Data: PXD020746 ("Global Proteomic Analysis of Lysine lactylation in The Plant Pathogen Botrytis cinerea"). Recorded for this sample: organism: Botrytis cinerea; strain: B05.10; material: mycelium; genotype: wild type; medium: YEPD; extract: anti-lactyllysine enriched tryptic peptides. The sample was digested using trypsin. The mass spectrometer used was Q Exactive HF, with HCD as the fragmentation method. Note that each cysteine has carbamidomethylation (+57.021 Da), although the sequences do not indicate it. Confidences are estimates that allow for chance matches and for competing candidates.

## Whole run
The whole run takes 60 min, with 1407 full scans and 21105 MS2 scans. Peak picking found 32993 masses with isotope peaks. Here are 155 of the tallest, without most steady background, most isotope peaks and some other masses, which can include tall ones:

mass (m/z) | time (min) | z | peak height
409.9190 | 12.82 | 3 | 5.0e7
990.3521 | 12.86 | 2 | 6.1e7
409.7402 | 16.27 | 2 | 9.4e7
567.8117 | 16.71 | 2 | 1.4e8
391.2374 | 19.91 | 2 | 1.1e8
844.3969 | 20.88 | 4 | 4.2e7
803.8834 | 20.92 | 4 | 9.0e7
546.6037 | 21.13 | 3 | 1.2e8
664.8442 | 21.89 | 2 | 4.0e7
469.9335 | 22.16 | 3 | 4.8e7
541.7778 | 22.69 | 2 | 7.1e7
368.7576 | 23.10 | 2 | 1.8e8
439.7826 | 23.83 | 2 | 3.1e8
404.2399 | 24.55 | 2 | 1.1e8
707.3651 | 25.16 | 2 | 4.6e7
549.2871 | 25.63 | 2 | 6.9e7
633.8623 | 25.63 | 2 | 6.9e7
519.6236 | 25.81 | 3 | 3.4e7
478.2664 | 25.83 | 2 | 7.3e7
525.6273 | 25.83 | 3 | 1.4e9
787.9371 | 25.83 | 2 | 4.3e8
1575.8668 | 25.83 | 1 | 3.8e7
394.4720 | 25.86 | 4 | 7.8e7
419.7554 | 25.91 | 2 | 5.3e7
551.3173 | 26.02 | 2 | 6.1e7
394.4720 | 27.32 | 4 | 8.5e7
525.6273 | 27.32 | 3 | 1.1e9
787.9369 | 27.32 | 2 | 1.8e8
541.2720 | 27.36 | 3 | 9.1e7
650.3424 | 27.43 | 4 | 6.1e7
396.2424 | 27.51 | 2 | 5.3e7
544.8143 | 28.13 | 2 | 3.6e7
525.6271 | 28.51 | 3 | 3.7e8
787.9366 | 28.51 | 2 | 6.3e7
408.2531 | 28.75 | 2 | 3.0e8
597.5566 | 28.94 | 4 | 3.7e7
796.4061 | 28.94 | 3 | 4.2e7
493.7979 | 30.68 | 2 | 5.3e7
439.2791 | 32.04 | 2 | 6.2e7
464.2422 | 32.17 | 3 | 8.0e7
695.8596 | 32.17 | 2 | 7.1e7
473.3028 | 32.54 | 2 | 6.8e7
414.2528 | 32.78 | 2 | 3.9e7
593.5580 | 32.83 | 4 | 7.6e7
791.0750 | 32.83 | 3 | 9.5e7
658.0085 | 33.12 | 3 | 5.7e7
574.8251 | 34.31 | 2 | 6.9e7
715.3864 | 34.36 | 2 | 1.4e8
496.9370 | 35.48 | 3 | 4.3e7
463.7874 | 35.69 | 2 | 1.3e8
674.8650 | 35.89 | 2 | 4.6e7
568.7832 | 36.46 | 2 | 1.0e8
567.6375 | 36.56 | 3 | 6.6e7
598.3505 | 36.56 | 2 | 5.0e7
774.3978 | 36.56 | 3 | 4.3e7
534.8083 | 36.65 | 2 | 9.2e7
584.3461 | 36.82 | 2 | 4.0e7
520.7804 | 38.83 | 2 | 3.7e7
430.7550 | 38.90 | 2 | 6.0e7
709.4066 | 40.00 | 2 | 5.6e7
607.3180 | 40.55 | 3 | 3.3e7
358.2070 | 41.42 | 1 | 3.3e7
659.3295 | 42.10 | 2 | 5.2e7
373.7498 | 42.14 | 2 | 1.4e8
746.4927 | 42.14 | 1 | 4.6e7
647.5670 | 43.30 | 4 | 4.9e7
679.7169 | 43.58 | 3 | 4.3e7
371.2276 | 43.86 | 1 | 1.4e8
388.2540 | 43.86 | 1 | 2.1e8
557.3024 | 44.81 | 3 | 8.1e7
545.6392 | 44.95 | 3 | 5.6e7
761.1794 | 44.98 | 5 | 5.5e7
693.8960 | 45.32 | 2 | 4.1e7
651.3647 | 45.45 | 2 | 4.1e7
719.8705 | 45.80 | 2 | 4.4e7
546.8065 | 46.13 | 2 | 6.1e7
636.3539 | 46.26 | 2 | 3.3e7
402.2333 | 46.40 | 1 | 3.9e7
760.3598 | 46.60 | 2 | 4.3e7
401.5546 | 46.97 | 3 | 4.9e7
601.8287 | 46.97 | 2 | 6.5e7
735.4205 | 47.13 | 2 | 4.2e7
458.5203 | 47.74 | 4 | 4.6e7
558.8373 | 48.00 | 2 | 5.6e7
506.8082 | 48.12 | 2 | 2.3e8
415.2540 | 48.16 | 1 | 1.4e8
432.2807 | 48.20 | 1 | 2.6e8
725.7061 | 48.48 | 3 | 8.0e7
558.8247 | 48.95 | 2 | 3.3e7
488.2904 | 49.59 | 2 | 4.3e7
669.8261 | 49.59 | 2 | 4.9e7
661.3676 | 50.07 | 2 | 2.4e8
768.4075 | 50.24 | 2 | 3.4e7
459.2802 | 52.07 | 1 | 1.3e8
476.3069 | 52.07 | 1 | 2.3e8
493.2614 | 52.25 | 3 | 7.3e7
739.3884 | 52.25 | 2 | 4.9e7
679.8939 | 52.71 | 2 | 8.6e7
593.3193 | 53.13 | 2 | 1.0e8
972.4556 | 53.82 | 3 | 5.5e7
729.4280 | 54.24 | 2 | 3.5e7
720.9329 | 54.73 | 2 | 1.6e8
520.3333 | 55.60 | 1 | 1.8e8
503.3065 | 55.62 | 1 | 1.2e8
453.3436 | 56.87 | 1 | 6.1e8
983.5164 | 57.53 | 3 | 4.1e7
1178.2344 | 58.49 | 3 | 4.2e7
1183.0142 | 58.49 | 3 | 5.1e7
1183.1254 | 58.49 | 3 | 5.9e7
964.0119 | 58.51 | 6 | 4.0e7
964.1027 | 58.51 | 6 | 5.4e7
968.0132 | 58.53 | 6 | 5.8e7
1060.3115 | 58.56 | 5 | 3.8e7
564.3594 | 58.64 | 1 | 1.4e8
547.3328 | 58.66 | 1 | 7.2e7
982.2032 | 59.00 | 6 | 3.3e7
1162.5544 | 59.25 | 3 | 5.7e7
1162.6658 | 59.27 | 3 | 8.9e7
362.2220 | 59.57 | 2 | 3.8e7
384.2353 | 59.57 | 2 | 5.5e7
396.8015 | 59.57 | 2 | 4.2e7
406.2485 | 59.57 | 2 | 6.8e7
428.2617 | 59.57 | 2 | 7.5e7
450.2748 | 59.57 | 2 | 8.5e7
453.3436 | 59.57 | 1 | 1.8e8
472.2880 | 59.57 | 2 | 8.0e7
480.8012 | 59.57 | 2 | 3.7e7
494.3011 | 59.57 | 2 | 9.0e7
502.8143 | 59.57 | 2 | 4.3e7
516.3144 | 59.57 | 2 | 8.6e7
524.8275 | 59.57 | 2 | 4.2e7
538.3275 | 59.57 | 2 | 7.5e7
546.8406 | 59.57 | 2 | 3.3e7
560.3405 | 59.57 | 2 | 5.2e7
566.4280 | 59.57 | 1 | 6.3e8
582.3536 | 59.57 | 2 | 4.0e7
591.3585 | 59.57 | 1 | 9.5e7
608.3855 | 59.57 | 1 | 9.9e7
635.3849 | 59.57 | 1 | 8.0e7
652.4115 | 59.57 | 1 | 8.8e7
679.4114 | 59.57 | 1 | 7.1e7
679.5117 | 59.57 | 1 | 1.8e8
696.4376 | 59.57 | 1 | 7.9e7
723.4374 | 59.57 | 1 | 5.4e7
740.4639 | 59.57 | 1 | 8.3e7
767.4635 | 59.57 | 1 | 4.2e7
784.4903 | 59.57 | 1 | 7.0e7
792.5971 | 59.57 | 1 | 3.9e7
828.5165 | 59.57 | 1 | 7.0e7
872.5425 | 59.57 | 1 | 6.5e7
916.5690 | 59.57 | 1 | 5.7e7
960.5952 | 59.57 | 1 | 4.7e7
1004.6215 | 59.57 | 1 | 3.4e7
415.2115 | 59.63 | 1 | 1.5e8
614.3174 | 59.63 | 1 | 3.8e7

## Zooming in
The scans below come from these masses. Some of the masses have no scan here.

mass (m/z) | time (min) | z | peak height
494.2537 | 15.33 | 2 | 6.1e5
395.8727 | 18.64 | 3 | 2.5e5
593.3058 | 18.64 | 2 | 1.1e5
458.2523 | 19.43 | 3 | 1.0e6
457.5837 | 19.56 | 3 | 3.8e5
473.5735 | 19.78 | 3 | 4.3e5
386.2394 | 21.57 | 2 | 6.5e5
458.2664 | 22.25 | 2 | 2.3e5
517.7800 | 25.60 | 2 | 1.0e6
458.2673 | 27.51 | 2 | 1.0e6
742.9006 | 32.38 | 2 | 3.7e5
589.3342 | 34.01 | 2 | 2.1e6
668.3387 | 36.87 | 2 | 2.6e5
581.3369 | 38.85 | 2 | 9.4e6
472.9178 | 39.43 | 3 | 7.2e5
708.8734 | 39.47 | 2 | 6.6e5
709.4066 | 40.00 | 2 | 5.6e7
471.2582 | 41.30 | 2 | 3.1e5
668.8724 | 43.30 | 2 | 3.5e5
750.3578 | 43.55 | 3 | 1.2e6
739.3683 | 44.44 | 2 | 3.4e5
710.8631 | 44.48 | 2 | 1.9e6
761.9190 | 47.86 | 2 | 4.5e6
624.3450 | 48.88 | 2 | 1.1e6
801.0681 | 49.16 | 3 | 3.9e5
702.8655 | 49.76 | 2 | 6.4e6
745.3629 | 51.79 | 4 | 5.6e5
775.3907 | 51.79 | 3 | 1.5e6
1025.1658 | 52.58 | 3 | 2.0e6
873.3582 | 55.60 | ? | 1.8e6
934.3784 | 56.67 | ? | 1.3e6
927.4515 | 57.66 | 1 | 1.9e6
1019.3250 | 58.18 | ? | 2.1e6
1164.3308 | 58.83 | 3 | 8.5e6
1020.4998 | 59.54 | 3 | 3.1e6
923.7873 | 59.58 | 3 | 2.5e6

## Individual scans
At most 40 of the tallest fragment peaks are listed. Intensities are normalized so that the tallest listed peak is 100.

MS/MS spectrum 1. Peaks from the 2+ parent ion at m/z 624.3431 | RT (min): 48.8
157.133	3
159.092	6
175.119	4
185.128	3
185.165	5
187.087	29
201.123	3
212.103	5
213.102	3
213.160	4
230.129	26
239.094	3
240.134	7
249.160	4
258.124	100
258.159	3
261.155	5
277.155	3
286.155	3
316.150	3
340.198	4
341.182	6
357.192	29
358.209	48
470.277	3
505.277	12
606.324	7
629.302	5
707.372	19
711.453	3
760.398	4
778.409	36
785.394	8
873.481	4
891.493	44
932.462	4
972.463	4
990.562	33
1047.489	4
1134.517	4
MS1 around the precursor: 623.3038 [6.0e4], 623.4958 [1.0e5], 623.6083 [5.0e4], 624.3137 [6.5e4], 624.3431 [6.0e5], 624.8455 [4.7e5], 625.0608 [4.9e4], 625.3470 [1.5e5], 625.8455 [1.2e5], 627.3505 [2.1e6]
Proposed sequence: AWVLATTFPNK
How sure: 0.99
Fragment ions: 157.133: internal-LA-CO, 159.092: W immonium, 185.128: internal-LA, 185.165: internal-VL-CO, 212.103: internal-PN, 213.160: internal-VL, 230.129: a2, 258.124: b2, 258.159: internal-WV-CO, 261.155: y2, 286.155: internal-WV, 340.198: y3-H2O, 341.182: y3-NH3, 357.192: b3, 358.209: y3, 470.277: b4, 505.277: y4, 606.324: y5, 707.372: y6, 760.398: y7-H2O, 778.409: y7, 873.481: y8-H2O, 891.493: y8, 990.562: y9

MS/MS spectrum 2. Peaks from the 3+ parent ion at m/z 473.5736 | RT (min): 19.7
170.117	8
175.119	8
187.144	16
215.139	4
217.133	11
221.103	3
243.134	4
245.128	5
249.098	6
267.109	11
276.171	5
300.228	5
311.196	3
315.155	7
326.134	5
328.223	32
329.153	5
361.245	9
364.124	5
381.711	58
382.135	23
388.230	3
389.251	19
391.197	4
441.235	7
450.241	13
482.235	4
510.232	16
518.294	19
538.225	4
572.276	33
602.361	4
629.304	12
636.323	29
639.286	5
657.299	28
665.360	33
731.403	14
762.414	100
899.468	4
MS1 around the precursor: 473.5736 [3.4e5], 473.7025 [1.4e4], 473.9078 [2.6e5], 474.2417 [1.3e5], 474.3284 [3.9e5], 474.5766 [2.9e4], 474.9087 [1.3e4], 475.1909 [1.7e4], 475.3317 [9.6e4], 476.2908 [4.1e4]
Proposed sequence: FKDEHPFEK[hydroxyisobutyryl]R
How sure: 0.90
Fragment ions: 175.119: y1, 217.133: internal-PF-CO, 245.128: internal-PF, 249.098: internal-EH-H2O, 267.109: internal-EH, 276.171: b2, 329.153: b5(2+), 364.124: internal-DEH-H2O, 381.711: y5(2+), 382.135: internal-DEH, 389.251: y2, 391.197: b3, 441.235: y6-H2O(2+), 450.241: y6(2+), 510.232: internal-KDEH, 518.294: y3, 572.276: y8(2+), 629.304: a5, 636.323: y9(2+), 639.286: b5-H2O, 657.299: b5, 665.360: y4, 762.414: y5, 899.468: y6

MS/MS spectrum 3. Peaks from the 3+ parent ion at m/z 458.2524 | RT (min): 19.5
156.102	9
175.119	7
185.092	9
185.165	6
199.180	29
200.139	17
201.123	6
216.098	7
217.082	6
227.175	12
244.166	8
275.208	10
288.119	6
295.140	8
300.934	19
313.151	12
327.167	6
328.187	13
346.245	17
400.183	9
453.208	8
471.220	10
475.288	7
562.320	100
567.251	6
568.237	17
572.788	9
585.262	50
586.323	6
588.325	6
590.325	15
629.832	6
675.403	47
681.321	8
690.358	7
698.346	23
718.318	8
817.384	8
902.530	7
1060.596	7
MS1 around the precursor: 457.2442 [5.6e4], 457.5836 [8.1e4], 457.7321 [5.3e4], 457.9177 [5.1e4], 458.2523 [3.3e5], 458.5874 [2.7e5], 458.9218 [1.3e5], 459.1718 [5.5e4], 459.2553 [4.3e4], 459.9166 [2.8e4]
Proposed sequence: ILVDIVHCHHK picked at isotope +2
How sure: 0.60
Not ruled out: something unlisted, probability 0.40
Fragment ions: 199.180: a2, 227.175: b2, 572.788: y9(2+), 718.318: y5, 817.384: y6

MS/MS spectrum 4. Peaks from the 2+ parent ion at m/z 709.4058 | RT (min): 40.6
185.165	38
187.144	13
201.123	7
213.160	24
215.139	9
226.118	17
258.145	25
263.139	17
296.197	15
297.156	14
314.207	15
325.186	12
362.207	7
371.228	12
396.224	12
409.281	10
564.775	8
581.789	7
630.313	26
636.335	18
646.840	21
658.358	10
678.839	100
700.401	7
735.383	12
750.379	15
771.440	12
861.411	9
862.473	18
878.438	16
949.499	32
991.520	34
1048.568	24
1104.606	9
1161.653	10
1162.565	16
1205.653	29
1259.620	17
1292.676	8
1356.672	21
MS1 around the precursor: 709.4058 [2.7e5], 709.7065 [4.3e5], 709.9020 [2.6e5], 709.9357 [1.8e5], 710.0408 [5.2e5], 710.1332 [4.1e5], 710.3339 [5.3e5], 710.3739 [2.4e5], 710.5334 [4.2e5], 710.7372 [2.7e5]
Proposed sequence: IVTIIQNPTQYK
How sure: 0.99
Fragment ions: 185.165: a2, 213.160: b2, 296.197: b3-H2O, 314.207: b3, 409.281: b4-H2O, 636.335: y5, 700.401: parent-H2O(2+), 750.379: y6, 861.411: y7-NH3, 878.438: y7, 991.520: y8, 1104.606: y9, 1205.653: y10

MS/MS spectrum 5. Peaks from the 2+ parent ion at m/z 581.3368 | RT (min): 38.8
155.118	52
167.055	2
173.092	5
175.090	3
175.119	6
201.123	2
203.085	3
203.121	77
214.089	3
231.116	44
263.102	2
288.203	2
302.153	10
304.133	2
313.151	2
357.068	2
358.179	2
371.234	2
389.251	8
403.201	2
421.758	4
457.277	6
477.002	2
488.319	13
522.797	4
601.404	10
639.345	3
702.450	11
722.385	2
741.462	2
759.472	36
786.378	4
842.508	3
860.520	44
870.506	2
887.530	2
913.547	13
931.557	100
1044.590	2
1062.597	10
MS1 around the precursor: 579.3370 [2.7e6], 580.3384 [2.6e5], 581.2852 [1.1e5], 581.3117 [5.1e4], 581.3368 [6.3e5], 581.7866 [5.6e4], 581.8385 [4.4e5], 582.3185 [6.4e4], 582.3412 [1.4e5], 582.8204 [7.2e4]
Proposed sequence: VMATGTIVTLR
How sure: 0.99
Fragment ions: 173.092: internal-AT, 175.090: internal-MA-CO, 175.119: y1, 201.123: internal-VT, 203.085: internal-MA, 203.121: a2, 231.116: b2, 288.203: y2, 302.153: b3, 304.133: internal-MAT, 389.251: y3, 403.201: b4, 421.758: y8-H2O(2+), 457.277: y9-H2O(2+), 488.319: y4, 522.797: y10-H2O(2+), 601.404: y5, 702.450: y6, 741.462: y7-H2O, 759.472: y7, 842.508: y8-H2O, 860.520: y8, 913.547: y9-H2O, 931.557: y9, 1044.590: y10-H2O, 1062.597: y10

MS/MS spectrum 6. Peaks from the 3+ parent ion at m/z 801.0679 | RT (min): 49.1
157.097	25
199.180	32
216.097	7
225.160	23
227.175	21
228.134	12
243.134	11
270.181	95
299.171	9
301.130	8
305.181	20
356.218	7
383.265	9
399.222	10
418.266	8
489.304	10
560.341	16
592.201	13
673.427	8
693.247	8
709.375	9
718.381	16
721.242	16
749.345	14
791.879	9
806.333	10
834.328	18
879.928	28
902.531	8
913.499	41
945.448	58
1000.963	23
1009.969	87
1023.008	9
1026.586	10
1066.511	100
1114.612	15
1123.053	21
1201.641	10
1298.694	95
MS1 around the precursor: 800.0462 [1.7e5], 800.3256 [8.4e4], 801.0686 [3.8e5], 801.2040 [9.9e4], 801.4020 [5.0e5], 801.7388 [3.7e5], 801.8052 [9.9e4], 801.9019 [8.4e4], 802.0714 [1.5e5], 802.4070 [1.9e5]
Proposed sequence: GVILEMCYHPSPDTQIAALSAK
How sure: 0.99
Fragment ions: 157.097: b2, 199.180: internal-IL-CO, 227.175: internal-IL, 243.134: internal-LE, 270.181: b3, 301.130: internal-YH, 305.181: y3, 356.218: internal-ILE, 383.265: b4, 418.266: y4, 489.304: y5, 560.341: y6, 592.201: internal-MCYH, 673.427: y7, 709.375: y14-H2O(2+), 718.381: y14(2+), 879.928: y16(2+), 902.531: y9, 945.448: y17(2+), 1000.963: y18-H2O(2+), 1009.969: y18(2+), 1066.511: y19(2+), 1114.612: y11, 1123.053: y20(2+), 1201.641: y12, 1298.694: y13

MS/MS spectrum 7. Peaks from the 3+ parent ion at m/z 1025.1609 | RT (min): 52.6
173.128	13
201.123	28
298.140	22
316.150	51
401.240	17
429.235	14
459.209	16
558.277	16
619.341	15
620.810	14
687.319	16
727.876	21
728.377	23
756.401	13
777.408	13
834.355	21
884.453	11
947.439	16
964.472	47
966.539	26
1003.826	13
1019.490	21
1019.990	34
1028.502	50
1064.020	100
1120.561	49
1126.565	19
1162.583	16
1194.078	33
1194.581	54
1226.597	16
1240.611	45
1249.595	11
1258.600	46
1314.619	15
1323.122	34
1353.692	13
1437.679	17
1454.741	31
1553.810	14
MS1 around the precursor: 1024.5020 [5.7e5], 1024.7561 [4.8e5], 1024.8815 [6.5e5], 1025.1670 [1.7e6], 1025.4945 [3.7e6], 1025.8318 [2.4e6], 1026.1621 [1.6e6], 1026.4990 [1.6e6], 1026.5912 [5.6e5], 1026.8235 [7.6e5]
Proposed sequence: VTDLEEM[Oxidation]LAQCDVVTINCPLHEK[hydroxyisobutyryl]TR
How sure: 0.90
Fragment ions: 173.128: a2, 201.123: b2, 298.140: b3-H2O, 316.150: b3, 401.240: a4, 429.235: b4, 459.209: internal-TDLE, 558.277: b5, 619.341: y4, 620.810: y9(2+), 687.319: b6, 727.876: y11(2+), 728.377: y11(2+) isotope, 756.401: y5, 777.408: y12(2+), 834.355: b7, 884.453: y14(2+), 947.439: b8, 964.472: y15(2+), 966.539: y7, 1003.826: parent-CH4SO(3+), 1019.490: parent-NH3(3+), 1019.990: y16-NH3(2+), 1028.502: y16(2+), 1064.020: y17(2+), 1120.561: y18(2+), 1126.565: y8, 1194.078: y19(2+), 1194.581: y19(2+) isotope, 1226.597: y20-CH4SO(2+), 1240.611: y9, 1249.595: y20-H2O(2+), 1258.600: y20(2+), 1314.619: y21-NH3(2+), 1323.122: y21(2+), 1353.692: y10, 1454.741: y11, 1553.810: y12

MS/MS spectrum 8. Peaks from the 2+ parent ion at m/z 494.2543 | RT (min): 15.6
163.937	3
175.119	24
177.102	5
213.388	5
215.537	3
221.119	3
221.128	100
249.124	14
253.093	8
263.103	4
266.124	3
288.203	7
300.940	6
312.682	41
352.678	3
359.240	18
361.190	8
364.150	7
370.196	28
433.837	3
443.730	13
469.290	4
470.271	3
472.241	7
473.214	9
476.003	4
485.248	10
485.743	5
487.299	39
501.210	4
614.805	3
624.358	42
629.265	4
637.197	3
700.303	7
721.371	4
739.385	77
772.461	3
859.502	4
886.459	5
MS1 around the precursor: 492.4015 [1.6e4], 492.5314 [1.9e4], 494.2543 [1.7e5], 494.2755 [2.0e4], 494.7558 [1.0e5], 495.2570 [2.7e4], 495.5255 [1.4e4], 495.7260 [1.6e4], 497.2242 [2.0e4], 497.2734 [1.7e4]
Proposed sequence: TFDHQALR
How sure: 0.99
Fragment ions: 175.119: y1, 221.128: a2, 249.124: b2, 253.093: internal-DH, 263.103: internal-FD, 266.124: internal-HQ, 288.203: y2, 312.682: y5(2+), 359.240: y3, 361.190: y6-H2O(2+), 364.150: b3, 370.196: y6(2+), 443.730: y7(2+), 469.290: y4-H2O, 470.271: y4-NH3, 473.214: a4, 485.248: parent-H2O(2+), 485.743: parent-NH3(2+), 487.299: y4, 501.210: b4, 624.358: y5, 629.265: b5, 700.303: b6, 721.371: y6-H2O, 739.385: y6, 886.459: y7

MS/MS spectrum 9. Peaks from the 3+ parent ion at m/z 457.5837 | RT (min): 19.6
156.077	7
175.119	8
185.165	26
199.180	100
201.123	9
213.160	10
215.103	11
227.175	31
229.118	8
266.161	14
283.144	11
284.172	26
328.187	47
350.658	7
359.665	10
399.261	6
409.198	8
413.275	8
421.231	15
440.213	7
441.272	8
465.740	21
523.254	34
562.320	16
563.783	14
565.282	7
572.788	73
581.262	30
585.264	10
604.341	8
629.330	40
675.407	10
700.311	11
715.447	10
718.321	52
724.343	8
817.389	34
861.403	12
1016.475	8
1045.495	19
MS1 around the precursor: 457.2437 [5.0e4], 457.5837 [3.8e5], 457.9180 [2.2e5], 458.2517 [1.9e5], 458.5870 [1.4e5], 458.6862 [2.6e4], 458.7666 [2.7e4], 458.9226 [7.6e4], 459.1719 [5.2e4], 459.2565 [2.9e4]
Proposed sequence: ILVDIVHCHHK
How sure: 0.99
Fragment ions: 185.165: internal-LV-CO, 199.180: a2, 201.123: internal-DI-CO, 213.160: internal-LV, 215.103: internal-VD, 227.175: b2, 229.118: internal-DI, 266.161: y2-H2O, 284.172: y2, 328.187: internal-LVD, 359.665: y5(2+), 409.198: y6(2+), 413.275: a4, 421.231: y3, 441.272: b4, 465.740: y7(2+), 523.254: y8(2+), 563.783: y9-H2O(2+), 572.788: y9(2+), 581.262: y4, 629.330: y10(2+), 718.321: y5, 817.389: y6, 1045.495: y8

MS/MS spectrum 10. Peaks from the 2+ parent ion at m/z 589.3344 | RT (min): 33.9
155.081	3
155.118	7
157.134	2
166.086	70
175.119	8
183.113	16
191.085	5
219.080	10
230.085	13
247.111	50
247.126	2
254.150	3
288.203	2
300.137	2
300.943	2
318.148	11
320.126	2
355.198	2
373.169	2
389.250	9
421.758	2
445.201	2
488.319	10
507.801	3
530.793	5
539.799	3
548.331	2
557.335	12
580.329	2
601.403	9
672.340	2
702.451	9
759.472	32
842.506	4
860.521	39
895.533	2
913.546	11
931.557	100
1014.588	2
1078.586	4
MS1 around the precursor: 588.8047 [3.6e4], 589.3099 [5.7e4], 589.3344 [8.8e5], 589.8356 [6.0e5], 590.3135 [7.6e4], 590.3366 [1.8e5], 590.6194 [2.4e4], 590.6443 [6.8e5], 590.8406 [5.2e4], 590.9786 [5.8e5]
Relative to scan 5, the neutral mass is about 16.00 Da heavier. The peaks in common include scan 5's y2, y3, y4, y5, y6, y7, y8 and y9. Moved by the same mass: scan 5's b2 to 247.111, b3 to 318.148, y10 to 1078.586.
Proposed sequence: VM[Oxidation]ATGTIVTLR
How sure: 0.99
Fragment ions: 175.119: y1, 183.113: b2-CH4SO, 191.085: internal-M[Oxidation]A-CO, 219.080: internal-M[Oxidation]A, 247.111: b2, 254.150: b3-CH4SO, 288.203: y2, 300.137: b3-H2O, 318.148: b3, 320.126: internal-M[Oxidation]AT, 355.198: b4-CH4SO, 389.250: y3, 421.758: y8-H2O(2+), 488.319: y4, 507.801: y10-CH4SO(2+), 530.793: y10-H2O(2+), 539.799: y10(2+), 557.335: parent-CH4SO(2+), 580.329: parent-H2O(2+), 601.403: y5, 672.340: b7-H2O, 702.451: y6, 759.472: y7, 842.506: y8-H2O, 860.521: y8, 913.546: y9-H2O, 931.557: y9, 1014.588: y10-CH4SO, 1078.586: y10

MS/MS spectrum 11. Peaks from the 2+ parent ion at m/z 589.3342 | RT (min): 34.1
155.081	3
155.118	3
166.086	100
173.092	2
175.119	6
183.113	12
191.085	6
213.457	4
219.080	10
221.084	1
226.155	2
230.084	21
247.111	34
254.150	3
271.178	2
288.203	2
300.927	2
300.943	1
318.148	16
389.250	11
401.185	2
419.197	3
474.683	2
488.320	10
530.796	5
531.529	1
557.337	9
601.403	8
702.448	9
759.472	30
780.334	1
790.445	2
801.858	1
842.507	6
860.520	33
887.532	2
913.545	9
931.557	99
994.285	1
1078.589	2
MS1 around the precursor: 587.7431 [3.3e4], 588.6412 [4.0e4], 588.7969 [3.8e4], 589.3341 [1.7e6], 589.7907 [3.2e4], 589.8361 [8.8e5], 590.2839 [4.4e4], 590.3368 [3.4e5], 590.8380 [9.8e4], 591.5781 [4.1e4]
The same precursor as scan 10 and at about the same time. Shared peaks include that scan's y3, y4, y5, y6, y7, y8, y9 and y10.
Proposed sequence: VM[Oxidation]ATGTIVTLR
How sure: 0.99
Fragment ions: 155.081: internal-AT-H2O, 173.092: internal-AT, 175.119: y1, 183.113: b2-CH4SO, 191.085: internal-M[Oxidation]A-CO, 219.080: internal-M[Oxidation]A, 247.111: b2, 254.150: b3-CH4SO, 271.178: y2-NH3, 288.203: y2, 318.148: b3, 389.250: y3, 401.185: b4-H2O, 419.197: b4, 488.320: y4, 530.796: y10-H2O(2+), 557.337: parent-CH4SO(2+), 601.403: y5, 702.448: y6, 759.472: y7, 842.507: y8-H2O, 860.520: y8, 913.545: y9-H2O, 931.557: y9, 1078.589: y10

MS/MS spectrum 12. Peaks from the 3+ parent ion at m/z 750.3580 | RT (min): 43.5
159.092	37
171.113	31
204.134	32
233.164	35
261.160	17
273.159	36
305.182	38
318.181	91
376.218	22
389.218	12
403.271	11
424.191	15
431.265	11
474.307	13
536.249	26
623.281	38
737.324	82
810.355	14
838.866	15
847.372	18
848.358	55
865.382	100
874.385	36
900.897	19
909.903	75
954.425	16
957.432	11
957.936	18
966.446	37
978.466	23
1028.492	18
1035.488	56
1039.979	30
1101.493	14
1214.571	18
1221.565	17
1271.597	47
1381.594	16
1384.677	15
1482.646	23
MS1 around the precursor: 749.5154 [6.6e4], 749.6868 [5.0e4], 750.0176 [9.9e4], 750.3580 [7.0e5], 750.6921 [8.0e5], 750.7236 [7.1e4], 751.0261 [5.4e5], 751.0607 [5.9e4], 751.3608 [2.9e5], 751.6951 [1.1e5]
Proposed sequence: GLFLAAGHTCWGIQNSCATGK
How sure: 0.99
Fragment ions: 159.092: W immonium, 171.113: b2, 204.134: y2, 233.164: internal-LF-CO, 261.160: internal-LF, 305.182: y3, 318.181: b3, 376.218: y4, 403.271: a4, 424.191: y8-H2O(2+), 431.265: b4, 536.249: y5, 623.281: y6, 737.324: y7, 810.355: y14(2+), 838.866: y15(2+), 847.372: y8-H2O, 848.358: y8-NH3, 865.382: y8, 874.385: y16(2+), 900.897: y17-H2O(2+), 909.903: y17(2+), 957.432: y18-H2O(2+), 957.936: y18-NH3(2+), 966.446: y18(2+), 978.466: y9, 1028.492: b10, 1035.488: y10, 1039.979: y19(2+), 1214.571: b11, 1221.565: y11, 1271.597: b12, 1381.594: y12, 1384.677: b13, 1482.646: y13

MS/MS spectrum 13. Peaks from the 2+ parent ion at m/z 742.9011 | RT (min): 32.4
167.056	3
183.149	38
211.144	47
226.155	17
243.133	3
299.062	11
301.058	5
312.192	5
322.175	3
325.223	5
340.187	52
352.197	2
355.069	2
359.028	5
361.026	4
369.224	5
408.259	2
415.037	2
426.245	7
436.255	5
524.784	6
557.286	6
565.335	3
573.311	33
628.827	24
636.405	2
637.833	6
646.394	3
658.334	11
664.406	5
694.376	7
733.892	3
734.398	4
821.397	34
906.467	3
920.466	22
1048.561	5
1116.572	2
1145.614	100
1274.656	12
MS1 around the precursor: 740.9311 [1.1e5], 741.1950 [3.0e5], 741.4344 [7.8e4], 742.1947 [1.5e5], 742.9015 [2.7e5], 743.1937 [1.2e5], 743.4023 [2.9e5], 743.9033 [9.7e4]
Proposed sequence: PLEPKVYTMGPPR
How sure: 0.99
Fragment ions: 183.149: a2, 211.144: b2, 226.155: internal-PK, 243.133: internal-LE, 312.192: a3, 322.175: b3-H2O, 325.223: internal-PKV, 340.187: b3, 352.197: y3-NH3, 369.224: y3, 426.245: y4, 524.784: y9(2+), 557.286: y5, 565.335: b5, 573.311: y10(2+), 628.827: y11-H2O(2+), 636.405: a6, 637.833: y11(2+), 646.394: b6-H2O, 658.334: y6, 664.406: b6, 694.376: y12(2+), 733.892: parent-H2O(2+), 734.398: parent-H2O(2+) isotope, 821.397: y7, 920.466: y8, 1048.561: y9, 1116.572: b10, 1145.614: y10, 1274.656: y11

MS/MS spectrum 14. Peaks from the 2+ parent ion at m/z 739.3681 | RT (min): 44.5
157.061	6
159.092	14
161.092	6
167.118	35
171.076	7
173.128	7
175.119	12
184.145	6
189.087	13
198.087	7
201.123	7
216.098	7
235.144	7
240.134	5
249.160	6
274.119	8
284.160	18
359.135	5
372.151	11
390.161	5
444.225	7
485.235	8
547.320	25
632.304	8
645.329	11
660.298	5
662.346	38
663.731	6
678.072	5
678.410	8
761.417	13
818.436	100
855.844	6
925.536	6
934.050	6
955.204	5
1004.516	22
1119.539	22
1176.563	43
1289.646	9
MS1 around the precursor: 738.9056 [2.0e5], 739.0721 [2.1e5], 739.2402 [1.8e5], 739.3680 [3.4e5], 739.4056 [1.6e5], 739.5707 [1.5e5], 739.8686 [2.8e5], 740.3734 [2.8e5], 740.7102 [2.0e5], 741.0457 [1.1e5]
Proposed sequence: STLGDWGVDGTK[hydroxyisobutyryl]R
How sure: 0.90
Fragment ions: 159.092: W immonium, 161.092: a2, 171.076: b2-H2O, 175.119: y1, 189.087: b2, 284.160: b3-H2O, 359.135: internal-GDW, 547.320: y4, 632.304: a6, 645.329: y11(2+), 660.298: b6, 662.346: y5, 761.417: y6, 818.436: y7, 1004.516: y8, 1119.539: y9, 1176.563: y10, 1289.646: y11

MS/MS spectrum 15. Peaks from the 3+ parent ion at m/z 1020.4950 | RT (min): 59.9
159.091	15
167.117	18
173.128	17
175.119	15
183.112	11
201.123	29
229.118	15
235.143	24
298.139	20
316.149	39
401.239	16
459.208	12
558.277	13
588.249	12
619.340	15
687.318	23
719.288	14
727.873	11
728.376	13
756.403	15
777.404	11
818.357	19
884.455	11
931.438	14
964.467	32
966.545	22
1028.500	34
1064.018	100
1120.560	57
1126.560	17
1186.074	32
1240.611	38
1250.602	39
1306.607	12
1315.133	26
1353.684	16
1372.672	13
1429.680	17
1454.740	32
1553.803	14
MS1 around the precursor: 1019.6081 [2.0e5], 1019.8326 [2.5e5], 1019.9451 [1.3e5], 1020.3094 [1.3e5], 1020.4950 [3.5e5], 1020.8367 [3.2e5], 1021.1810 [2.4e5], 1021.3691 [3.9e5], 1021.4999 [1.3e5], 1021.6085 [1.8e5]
Proposed sequence: VTDLEEMLAQCDVVTINCPLHEK[hydroxyisobutyryl]TR picked at isotope +2
How sure: 0.90
Fragment ions: 173.128: a2, 175.119: y1, 183.112: b2-H2O, 201.123: b2, 229.118: internal-DL, 298.139: b3-H2O, 316.149: b3, 459.208: internal-TDLE, 558.277: b5, 619.340: y4, 687.318: b6, 727.873: y11(2+), 728.376: y11(2+) isotope, 756.403: y5, 777.404: y12(2+), 818.357: b7, 884.455: y14(2+), 931.438: b8, 964.467: y15(2+), 1028.500: y16(2+), 1064.018: y17(2+), 1120.560: y18(2+), 1126.560: y8, 1186.074: y19(2+), 1240.611: y9, 1250.602: y20(2+), 1306.607: y21-NH3(2+), 1315.133: y21(2+), 1353.684: y10, 1454.740: y11, 1553.803: y12

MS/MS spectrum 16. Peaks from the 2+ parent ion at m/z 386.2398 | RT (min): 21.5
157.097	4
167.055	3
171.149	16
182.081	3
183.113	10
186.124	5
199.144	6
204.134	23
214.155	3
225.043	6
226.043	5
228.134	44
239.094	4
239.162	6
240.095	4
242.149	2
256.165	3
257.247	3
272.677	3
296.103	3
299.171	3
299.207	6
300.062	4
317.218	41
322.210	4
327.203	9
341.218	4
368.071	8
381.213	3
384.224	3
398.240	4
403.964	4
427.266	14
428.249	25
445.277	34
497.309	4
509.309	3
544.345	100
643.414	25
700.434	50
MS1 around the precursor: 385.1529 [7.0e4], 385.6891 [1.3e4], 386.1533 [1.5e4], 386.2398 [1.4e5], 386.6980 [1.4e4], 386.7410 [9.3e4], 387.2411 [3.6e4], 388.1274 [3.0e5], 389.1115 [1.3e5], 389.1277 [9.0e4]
Proposed sequence: AGVVQLGK
How sure: 0.99
Fragment ions: 157.097: internal-GV, 171.149: internal-VV-CO, 186.124: y2-H2O, 199.144: internal-VV, 204.134: y2, 214.155: internal-QL-CO, 228.134: b3, 242.149: internal-QL, 256.165: internal-GVV, 272.677: y5(2+), 299.171: internal-QLG, 299.207: y3-H2O, 317.218: y3, 322.210: y6(2+), 327.203: b4, 341.218: internal-VQL, 384.224: internal-GVVQ, 398.240: internal-VQLG, 427.266: y4-H2O, 428.249: y4-NH3, 445.277: y4, 544.345: y5, 643.414: y6, 700.434: y7

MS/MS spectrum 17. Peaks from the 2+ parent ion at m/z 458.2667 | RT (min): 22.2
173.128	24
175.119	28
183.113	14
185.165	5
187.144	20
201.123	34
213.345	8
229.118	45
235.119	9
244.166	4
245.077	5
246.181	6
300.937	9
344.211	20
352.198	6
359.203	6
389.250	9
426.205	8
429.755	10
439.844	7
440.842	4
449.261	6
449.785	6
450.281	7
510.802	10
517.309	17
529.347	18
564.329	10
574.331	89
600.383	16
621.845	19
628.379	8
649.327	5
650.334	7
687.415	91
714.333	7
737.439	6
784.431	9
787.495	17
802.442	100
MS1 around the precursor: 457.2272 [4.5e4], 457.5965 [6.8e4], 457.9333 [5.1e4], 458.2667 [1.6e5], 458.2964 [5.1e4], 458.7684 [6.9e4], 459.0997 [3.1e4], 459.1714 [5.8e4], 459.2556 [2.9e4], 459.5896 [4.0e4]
Proposed sequence: IDIANTLR
How sure: 0.75
Not ruled out: something unlisted, probability 0.25
Fragment ions: 175.119: y1, 201.123: a2, 229.118: b2, 344.211: y6(2+), 389.250: y3, 449.261: parent-H2O(2+), 574.331: y5, 687.415: y6, 784.431: y7-H2O, 802.442: y7

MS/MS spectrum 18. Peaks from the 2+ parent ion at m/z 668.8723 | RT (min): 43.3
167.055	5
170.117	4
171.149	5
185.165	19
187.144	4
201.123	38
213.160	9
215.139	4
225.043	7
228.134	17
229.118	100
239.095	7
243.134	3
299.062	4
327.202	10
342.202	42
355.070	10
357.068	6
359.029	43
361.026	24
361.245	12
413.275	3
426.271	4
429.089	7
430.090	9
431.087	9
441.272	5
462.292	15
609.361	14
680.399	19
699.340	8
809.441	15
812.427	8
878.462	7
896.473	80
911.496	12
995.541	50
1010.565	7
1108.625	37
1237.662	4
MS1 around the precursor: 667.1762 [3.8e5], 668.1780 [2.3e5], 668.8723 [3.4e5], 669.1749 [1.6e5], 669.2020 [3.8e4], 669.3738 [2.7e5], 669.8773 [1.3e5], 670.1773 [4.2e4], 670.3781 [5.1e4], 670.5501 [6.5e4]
Proposed sequence: VEIVSEAFTK[hydroxyisobutyryl]K
How sure: 0.65
Not ruled out: VEIVSEAFTKK[hydroxyisobutyryl], probability 0.20
The site of the modification is ambiguous.
Fragment ions for the leading candidate: 185.165: internal-IV-CO, 201.123: a2, 213.160: internal-IV, 215.139: internal-EI-CO, 229.118: b2, 243.134: internal-EI, 342.202: b3, 361.245: y2, 413.275: a4, 441.272: b4, 462.292: y3, 609.361: y4, 680.399: y5, 809.441: y6, 878.462: y7-H2O, 896.473: y7, 995.541: y8, 1108.625: y9, 1237.662: y10

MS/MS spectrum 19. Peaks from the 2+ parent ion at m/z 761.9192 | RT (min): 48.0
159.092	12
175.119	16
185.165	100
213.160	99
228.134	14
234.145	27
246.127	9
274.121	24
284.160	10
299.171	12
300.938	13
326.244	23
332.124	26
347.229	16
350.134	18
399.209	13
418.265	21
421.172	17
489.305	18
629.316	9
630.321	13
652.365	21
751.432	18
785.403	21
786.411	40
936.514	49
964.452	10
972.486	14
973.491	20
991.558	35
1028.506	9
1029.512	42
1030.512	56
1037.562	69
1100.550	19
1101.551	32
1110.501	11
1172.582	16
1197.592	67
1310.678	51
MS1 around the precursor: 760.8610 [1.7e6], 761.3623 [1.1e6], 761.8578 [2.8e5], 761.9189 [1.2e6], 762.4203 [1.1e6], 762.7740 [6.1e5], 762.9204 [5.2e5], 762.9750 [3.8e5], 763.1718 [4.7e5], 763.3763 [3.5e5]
Proposed sequence: VILCTGQVYAALSK
How sure: 0.99
Fragment ions: 185.165: a2, 213.160: b2, 228.134: internal-QV, 234.145: y2, 246.127: internal-LC-CO, 274.121: internal-LC, 326.244: b3, 347.229: y3, 418.265: y4, 489.305: y5, 652.365: y6, 751.432: y7, 936.514: y9, 1037.562: y10, 1197.592: y11, 1310.678: y12
Looks chimeric with: DSFAAGWGVMVSHR, 2+, precursor 760.36. Ions: 175.119: y1, 350.134: b3, 399.209: y3, 421.172: b4, 629.316: y5, 785.403: y7, 1028.506: y9

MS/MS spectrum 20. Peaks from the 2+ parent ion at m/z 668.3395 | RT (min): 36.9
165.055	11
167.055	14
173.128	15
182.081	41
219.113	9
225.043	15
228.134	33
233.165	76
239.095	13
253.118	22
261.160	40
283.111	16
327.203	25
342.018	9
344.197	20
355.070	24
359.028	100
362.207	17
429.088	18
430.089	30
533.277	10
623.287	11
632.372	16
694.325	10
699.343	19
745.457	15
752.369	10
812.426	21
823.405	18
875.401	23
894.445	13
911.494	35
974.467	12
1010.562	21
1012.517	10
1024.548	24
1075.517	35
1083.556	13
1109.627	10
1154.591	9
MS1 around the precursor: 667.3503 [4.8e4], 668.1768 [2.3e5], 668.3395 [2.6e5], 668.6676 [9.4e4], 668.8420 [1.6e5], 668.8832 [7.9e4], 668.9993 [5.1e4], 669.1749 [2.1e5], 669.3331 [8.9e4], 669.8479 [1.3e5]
Proposed sequence: LFTVNTGHAAAAY
How sure: 0.99
Fragment ions: 182.081: y1, 233.165: a2, 253.118: y2, 261.160: b2, 344.197: b3-H2O, 362.207: b3, 533.277: b11-H2O(2+), 875.401: y9, 974.467: y10, 1012.517: b10, 1075.517: y11, 1083.556: b11, 1154.591: b12

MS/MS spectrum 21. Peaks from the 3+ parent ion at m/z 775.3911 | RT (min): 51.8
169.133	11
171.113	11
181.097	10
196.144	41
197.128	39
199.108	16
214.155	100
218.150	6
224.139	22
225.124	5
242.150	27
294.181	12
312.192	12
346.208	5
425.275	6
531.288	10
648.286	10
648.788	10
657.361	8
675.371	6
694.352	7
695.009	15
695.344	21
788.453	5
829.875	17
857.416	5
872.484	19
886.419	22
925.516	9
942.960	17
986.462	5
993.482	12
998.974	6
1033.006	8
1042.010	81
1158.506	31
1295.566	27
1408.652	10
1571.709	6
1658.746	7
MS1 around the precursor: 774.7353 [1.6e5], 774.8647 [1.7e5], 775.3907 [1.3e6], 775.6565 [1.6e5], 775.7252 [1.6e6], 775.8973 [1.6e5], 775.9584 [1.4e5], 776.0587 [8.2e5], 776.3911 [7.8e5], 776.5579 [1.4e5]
Proposed sequence: QIPTILSYIHGDEYYGQQAK
How sure: 0.99
Fragment ions: 171.113: internal-PT-CO, 181.097: internal-PT-H2O, 199.108: internal-PT, 214.155: a2, 218.150: y2, 224.139: b2-H2O, 225.124: b2-NH3, 242.150: b2, 294.181: internal-IPT-H2O, 312.192: internal-IPT, 346.208: y3, 425.275: internal-IPTI, 531.288: y5, 648.286: y11(2+), 648.788: y11(2+) isotope, 675.371: internal-PTILSY, 694.352: y6, 695.009: y18(3+), 695.344: y18(3+) isotope, 829.875: y14(2+), 857.416: y7, 886.419: y15(2+), 942.960: y16(2+), 986.462: y8, 993.482: y17(2+), 1033.006: y18-H2O(2+), 1042.010: y18(2+), 1158.506: y10, 1295.566: y11, 1408.652: y12, 1571.709: y13, 1658.746: y14

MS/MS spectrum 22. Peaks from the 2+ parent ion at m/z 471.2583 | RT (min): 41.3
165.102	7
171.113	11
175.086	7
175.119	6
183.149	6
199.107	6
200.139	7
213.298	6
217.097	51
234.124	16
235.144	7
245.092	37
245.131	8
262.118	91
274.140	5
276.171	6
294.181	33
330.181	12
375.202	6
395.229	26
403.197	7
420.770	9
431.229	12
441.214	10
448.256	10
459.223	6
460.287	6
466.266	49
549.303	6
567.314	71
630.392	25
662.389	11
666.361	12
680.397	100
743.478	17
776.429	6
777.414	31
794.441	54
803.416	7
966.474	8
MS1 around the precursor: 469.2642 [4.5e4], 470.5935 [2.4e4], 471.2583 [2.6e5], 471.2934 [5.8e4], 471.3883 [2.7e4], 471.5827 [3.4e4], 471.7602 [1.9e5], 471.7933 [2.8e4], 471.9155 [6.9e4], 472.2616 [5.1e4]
Proposed sequence: FNLTATFK
How sure: 0.98
Fragment ions: 234.124: a2, 245.092: b2-NH3, 262.118: b2, 274.140: internal-TAT, 276.171: y2-H2O, 294.181: y2, 375.202: b3, 395.229: y3, 448.256: y4-H2O, 459.223: b4-NH3, 466.266: y4, 549.303: y5-H2O, 567.314: y5, 662.389: y6-H2O, 680.397: y6, 776.429: y7-H2O, 777.414: y7-NH3, 794.441: y7

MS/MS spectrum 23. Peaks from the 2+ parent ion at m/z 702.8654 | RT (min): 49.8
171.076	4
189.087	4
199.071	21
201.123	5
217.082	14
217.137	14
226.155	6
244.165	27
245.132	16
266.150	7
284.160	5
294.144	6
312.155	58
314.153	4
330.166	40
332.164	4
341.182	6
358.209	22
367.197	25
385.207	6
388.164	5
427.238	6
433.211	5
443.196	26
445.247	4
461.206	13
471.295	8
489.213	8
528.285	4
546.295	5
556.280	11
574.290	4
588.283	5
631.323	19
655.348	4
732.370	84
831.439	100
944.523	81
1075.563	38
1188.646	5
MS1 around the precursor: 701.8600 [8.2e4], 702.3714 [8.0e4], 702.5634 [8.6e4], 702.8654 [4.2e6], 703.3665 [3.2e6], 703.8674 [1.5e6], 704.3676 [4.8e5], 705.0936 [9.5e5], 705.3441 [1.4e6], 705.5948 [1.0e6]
Proposed sequence: ESLMLVTCLNPK
How sure: 0.99
Fragment ions: 189.087: a2, 199.071: b2-H2O, 201.123: internal-SL, 217.082: b2, 217.137: internal-LM-CO, 226.155: y2-H2O, 244.165: y2, 245.132: internal-LM, 312.155: b3-H2O, 314.153: internal-SLM-H2O, 330.166: b3, 332.164: internal-SLM, 341.182: y3-NH3, 358.209: y3, 388.164: internal-CLN, 433.211: a4, 443.196: b4-H2O, 445.247: internal-SLML, 461.206: b4, 471.295: y4, 489.213: internal-TCLN, 546.295: a5, 556.280: b5-H2O, 574.290: b5, 631.323: y5, 655.348: b6-H2O, 732.370: y6, 831.439: y7, 944.523: y8, 1075.563: y9, 1188.646: y10

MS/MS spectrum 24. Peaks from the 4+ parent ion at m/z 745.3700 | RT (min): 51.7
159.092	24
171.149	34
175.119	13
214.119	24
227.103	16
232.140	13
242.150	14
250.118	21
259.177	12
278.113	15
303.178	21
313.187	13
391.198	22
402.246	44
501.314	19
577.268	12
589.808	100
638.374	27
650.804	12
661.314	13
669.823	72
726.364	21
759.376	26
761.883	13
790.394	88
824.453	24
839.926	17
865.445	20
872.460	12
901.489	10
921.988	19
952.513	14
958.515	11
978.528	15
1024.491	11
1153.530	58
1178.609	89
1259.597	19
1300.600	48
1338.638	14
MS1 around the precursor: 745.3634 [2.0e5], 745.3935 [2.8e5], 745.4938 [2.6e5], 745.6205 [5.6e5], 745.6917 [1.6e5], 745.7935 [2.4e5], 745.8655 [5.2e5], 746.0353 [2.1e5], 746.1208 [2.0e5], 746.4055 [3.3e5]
Proposed sequence: GGVVMISHNEEFVGALCPEQWHVVAGR
How sure: 0.90
Fragment ions: 159.092: W immonium, 175.119: y1, 214.119: b3, 227.103: internal-PE, 232.140: y2, 242.150: internal-GAL, 303.178: y3, 313.187: b4, 402.246: y4, 501.314: y5, 577.268: b11(2+), 589.808: y10(2+), 638.374: y6, 650.804: b12(2+), 661.314: y11-NH3(2+), 669.823: y11(2+), 726.364: y12(2+), 761.883: y13(2+), 790.394: y14(2+), 824.453: y7, 839.926: y15(2+), 952.513: y8, 1024.491: b10, 1153.530: b11, 1178.609: y10, 1259.597: y22-NH3(2+), 1300.600: b12, 1338.638: y11

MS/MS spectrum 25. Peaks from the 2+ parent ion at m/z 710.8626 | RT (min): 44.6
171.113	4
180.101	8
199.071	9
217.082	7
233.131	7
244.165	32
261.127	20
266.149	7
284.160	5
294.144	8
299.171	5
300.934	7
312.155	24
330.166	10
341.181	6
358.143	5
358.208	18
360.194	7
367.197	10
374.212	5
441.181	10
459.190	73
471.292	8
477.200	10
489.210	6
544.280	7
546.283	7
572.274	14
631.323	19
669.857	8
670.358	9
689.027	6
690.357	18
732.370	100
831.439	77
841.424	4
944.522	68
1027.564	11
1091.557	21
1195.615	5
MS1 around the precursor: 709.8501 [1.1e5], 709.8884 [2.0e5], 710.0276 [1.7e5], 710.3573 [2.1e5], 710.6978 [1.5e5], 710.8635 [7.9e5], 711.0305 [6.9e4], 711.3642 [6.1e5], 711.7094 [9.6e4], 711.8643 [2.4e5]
Relative to scan 23, the neutral mass is about 15.99 Da heavier. Shared peaks include scan 23's b3, y2, y3, y4, y5, y6, y7 and y8. Shifted by that mass: scan 23's b4 to 477.200, y9 to 1091.557.
Proposed sequence: ESLM[Oxidation]LVTCLNPK
How sure: 0.99
Fragment ions: 199.071: b2-H2O, 217.082: b2, 233.131: internal-LM[Oxidation]-CO, 244.165: y2, 261.127: internal-LM[Oxidation], 312.155: b3-H2O, 330.166: b3, 341.181: y3-NH3, 358.208: y3, 360.194: internal-M[Oxidation]LV, 374.212: internal-LM[Oxidation]L, 459.190: b4-H2O, 471.292: y4, 477.200: b4, 489.210: internal-TCLN, 546.283: y9(2+), 572.274: b5-H2O, 631.323: y5, 732.370: y6, 831.439: y7, 944.522: y8, 1027.564: y9-CH4SO, 1091.557: y9

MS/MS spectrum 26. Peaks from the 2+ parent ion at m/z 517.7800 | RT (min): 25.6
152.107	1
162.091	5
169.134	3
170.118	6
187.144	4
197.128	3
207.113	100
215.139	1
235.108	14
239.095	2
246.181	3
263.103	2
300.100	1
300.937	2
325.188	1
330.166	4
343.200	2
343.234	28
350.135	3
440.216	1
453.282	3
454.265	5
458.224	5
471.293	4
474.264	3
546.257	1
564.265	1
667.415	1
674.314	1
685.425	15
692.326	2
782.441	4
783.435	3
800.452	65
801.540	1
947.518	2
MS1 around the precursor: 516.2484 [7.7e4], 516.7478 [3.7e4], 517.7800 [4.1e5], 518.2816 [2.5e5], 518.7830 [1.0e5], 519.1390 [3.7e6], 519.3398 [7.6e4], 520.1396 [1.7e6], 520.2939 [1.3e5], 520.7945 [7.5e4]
Proposed sequence: SFDK[hydroxyisobutyryl]QPVK
How sure: 0.90
Fragment ions: 169.134: internal-PV-CO, 197.128: internal-PV, 207.113: a2, 235.108: b2, 246.181: y2, 263.103: internal-FD, 325.188: internal-QPV, 330.166: internal-DK[hydroxyisobutyryl], 343.200: internal-K[hydroxyisobutyryl]Q, 343.234: y3, 350.135: b3, 453.282: y4-H2O, 454.265: y4-NH3, 458.224: internal-DK[hydroxyisobutyryl]Q, 471.293: y4, 474.264: y7(2+), 546.257: b4-H2O, 564.265: b4, 674.314: b5-H2O, 685.425: y5, 692.326: b5, 782.441: y6-H2O, 800.452: y6, 947.518: y7

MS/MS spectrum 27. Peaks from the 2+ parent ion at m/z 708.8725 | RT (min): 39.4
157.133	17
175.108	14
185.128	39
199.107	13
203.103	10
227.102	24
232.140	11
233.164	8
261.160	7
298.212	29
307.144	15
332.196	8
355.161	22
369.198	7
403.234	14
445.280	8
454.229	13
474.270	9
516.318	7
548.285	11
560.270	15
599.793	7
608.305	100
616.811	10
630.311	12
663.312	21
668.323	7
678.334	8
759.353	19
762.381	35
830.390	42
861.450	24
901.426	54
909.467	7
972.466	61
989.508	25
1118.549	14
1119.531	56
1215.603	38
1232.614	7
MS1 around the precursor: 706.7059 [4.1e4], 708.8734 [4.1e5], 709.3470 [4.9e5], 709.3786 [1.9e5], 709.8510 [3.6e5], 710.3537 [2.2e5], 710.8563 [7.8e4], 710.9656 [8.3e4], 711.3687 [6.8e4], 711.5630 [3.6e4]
Proposed sequence: ALIFAAAENFHGR
How sure: 0.99
Fragment ions: 157.133: a2, 185.128: b2, 232.140: y2, 233.164: internal-IF-CO, 261.160: internal-IF, 298.212: b3, 332.196: internal-IFA, 369.198: y3, 403.234: internal-IFAA, 445.280: b4, 516.318: b5, 560.270: y10(2+), 616.811: y11(2+), 630.311: y5, 759.353: y6, 830.390: y7, 901.426: y8, 972.466: y9, 1119.531: y10, 1232.614: y11
Looks chimeric with: TTPEQVVDQICK, 2+, precursor 709.35. Ions: 203.103: b2, 307.144: y2, 548.285: y4, 663.312: y5, 762.381: y6, 861.450: y7, 989.508: y8, 1118.549: y9, 1215.603: y10

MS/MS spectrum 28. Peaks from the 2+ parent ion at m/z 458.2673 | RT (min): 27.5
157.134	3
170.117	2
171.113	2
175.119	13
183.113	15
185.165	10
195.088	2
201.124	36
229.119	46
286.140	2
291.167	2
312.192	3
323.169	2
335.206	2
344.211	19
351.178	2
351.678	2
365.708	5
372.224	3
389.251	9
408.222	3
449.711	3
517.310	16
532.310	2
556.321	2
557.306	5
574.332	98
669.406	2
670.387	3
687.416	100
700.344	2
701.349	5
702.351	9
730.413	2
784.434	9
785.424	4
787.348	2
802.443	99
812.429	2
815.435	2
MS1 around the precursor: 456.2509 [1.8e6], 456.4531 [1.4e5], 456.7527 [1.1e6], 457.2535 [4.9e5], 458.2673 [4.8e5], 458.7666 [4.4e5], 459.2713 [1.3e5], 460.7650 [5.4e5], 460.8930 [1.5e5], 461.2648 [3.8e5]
Proposed sequence: IDIANTLR
How sure: 0.80
Not ruled out: VEIGQK[hydroxyisobutyryl]R, probability 0.05
Different peptides fit this precursor.
Fragment ions for the leading candidate: 175.119: y1, 201.124: a2, 229.119: b2, 335.206: y6-H2O(2+), 344.211: y6(2+), 372.224: y3-NH3, 389.251: y3, 556.321: y5-H2O, 557.306: y5-NH3, 574.332: y5, 669.406: y6-H2O, 670.387: y6-NH3, 687.416: y6, 784.434: y7-H2O, 802.443: y7

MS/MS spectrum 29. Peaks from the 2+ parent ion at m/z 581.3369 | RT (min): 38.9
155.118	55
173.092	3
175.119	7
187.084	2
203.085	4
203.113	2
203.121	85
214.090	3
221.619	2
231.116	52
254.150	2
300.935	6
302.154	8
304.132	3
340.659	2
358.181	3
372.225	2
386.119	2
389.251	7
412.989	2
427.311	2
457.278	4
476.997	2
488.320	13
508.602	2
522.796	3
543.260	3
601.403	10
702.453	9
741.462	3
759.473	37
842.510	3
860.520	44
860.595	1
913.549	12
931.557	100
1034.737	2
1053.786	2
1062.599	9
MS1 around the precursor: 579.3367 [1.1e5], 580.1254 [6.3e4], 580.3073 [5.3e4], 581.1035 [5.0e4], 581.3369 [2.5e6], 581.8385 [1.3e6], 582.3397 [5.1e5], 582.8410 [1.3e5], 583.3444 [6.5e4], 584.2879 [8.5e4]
Same precursor as scan 5 and at about the same time. Shared peaks include scan 5's y3, y4, y5, y6, y7, y8, y9 and y10.
Proposed sequence: VMATGTIVTLR
How sure: 0.99
Fragment ions: 173.092: internal-AT, 175.119: y1, 203.085: internal-MA, 203.121: a2, 231.116: b2, 302.154: b3, 304.132: internal-MAT, 372.225: y3-NH3, 389.251: y3, 457.278: y9-H2O(2+), 488.320: y4, 522.796: y10-H2O(2+), 543.260: b6-H2O, 601.403: y5, 702.453: y6, 741.462: y7-H2O, 759.473: y7, 842.510: y8-H2O, 860.520: y8, 913.549: y9-H2O, 931.557: y9, 1062.599: y10

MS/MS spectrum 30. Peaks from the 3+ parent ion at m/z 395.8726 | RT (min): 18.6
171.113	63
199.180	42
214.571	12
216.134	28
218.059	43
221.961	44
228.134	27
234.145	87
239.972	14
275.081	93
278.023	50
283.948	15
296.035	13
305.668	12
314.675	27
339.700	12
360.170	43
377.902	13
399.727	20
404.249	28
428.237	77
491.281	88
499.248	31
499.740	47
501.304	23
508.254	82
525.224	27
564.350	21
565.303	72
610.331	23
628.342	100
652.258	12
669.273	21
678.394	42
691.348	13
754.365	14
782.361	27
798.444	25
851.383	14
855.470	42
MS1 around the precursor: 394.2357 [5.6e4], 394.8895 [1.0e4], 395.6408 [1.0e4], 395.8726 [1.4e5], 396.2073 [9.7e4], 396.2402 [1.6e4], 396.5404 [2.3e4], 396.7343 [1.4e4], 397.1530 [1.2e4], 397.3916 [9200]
Proposed sequence: GLCGGIHSGLSK
How sure: 0.99
Fragment ions: 171.113: b2, 216.134: y2-H2O, 218.059: internal-CG, 228.134: internal-GGI, 234.145: y2, 275.081: internal-CGG, 305.668: y6-H2O(2+), 314.675: y6(2+), 399.727: y8(2+), 404.249: y4, 428.237: y9(2+), 491.281: y5, 499.248: y10-H2O(2+), 499.740: y10-NH3(2+), 508.254: y10(2+), 610.331: y6-H2O, 628.342: y6, 754.365: a8, 782.361: b8, 798.444: y8, 855.470: y9

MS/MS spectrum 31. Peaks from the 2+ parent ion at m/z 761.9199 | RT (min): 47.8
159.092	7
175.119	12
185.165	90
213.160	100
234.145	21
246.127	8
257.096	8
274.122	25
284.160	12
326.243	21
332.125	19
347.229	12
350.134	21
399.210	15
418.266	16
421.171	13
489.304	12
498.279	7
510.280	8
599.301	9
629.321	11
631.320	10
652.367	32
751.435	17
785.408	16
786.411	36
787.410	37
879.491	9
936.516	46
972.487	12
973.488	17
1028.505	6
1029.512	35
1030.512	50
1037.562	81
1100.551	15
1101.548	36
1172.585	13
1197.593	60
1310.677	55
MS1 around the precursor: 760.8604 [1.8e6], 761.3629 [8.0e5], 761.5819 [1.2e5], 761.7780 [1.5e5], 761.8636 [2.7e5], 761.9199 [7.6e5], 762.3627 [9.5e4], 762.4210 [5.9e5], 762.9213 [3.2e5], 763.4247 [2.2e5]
The same precursor as scan 19 and at about the same time. Shared peaks include scan 19's y4, y5, y6, y7, y9, y10, y11 and y12.
Proposed sequence: VILCTGQVYAALSK
How sure: 0.99
Fragment ions: 185.165: a2, 213.160: b2, 234.145: y2, 246.127: internal-LC-CO, 274.122: internal-LC, 326.243: b3, 347.229: y3, 418.266: y4, 489.304: y5, 510.280: y10-H2O(2+), 599.301: y11(2+), 652.367: y6, 751.435: y7, 879.491: y8, 936.516: y9, 1037.562: y10, 1197.593: y11, 1310.677: y12
Looks chimeric with: DSFAAGWGVMVSHR, 2+, precursor 760.36. Ions: 175.119: y1, 350.134: b3, 399.210: y3, 421.171: b4, 498.279: y4, 629.321: y5, 785.408: y7, 1028.505: y9

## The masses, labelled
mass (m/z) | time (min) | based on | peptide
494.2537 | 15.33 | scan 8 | TFDHQALR
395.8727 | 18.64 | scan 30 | GLCGGIHSGLSK
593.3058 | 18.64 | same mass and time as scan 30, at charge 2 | GLCGGIHSGLSK
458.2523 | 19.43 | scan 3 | ILVDIVHCHHK picked at isotope +2 (uncertain)
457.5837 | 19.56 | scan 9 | ILVDIVHCHHK
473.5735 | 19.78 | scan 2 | FKDEHPFEK[hydroxyisobutyryl]R
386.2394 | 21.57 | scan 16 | AGVVQLGK
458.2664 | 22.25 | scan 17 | IDIANTLR (uncertain)
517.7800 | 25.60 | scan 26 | SFDK[hydroxyisobutyryl]QPVK
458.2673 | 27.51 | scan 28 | IDIANTLR (uncertain)
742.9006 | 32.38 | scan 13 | PLEPKVYTMGPPR
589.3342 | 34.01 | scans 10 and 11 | VM[Oxidation]ATGTIVTLR
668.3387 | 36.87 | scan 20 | LFTVNTGHAAAAY
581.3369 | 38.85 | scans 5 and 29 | VMATGTIVTLR
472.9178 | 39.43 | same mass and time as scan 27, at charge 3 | ALIFAAAENFHGR
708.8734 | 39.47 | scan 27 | ALIFAAAENFHGR
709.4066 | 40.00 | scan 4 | IVTIIQNPTQYK
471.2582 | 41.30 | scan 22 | FNLTATFK
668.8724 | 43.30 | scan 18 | VEIVSEAFTK[hydroxyisobutyryl]K (site uncertain)
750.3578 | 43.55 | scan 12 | GLFLAAGHTCWGIQNSCATGK
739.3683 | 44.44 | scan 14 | STLGDWGVDGTK[hydroxyisobutyryl]R
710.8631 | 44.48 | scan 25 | ESLM[Oxidation]LVTCLNPK
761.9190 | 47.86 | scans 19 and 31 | VILCTGQVYAALSK
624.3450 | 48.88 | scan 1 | AWVLATTFPNK
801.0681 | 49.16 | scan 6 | GVILEMCYHPSPDTQIAALSAK
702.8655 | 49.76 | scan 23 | ESLMLVTCLNPK
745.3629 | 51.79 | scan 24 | GGVVMISHNEEFVGALCPEQWHVVAGR
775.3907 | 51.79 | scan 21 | QIPTILSYIHGDEYYGQQAK
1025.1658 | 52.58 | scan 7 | VTDLEEM[Oxidation]LAQCDVVTINCPLHEK[hydroxyisobutyryl]TR
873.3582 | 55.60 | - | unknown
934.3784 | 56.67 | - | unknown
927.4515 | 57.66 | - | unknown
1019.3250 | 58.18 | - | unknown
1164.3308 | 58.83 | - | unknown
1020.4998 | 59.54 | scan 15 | VTDLEEMLAQCDVVTINCPLHEK[hydroxyisobutyryl]TR picked at isotope +2
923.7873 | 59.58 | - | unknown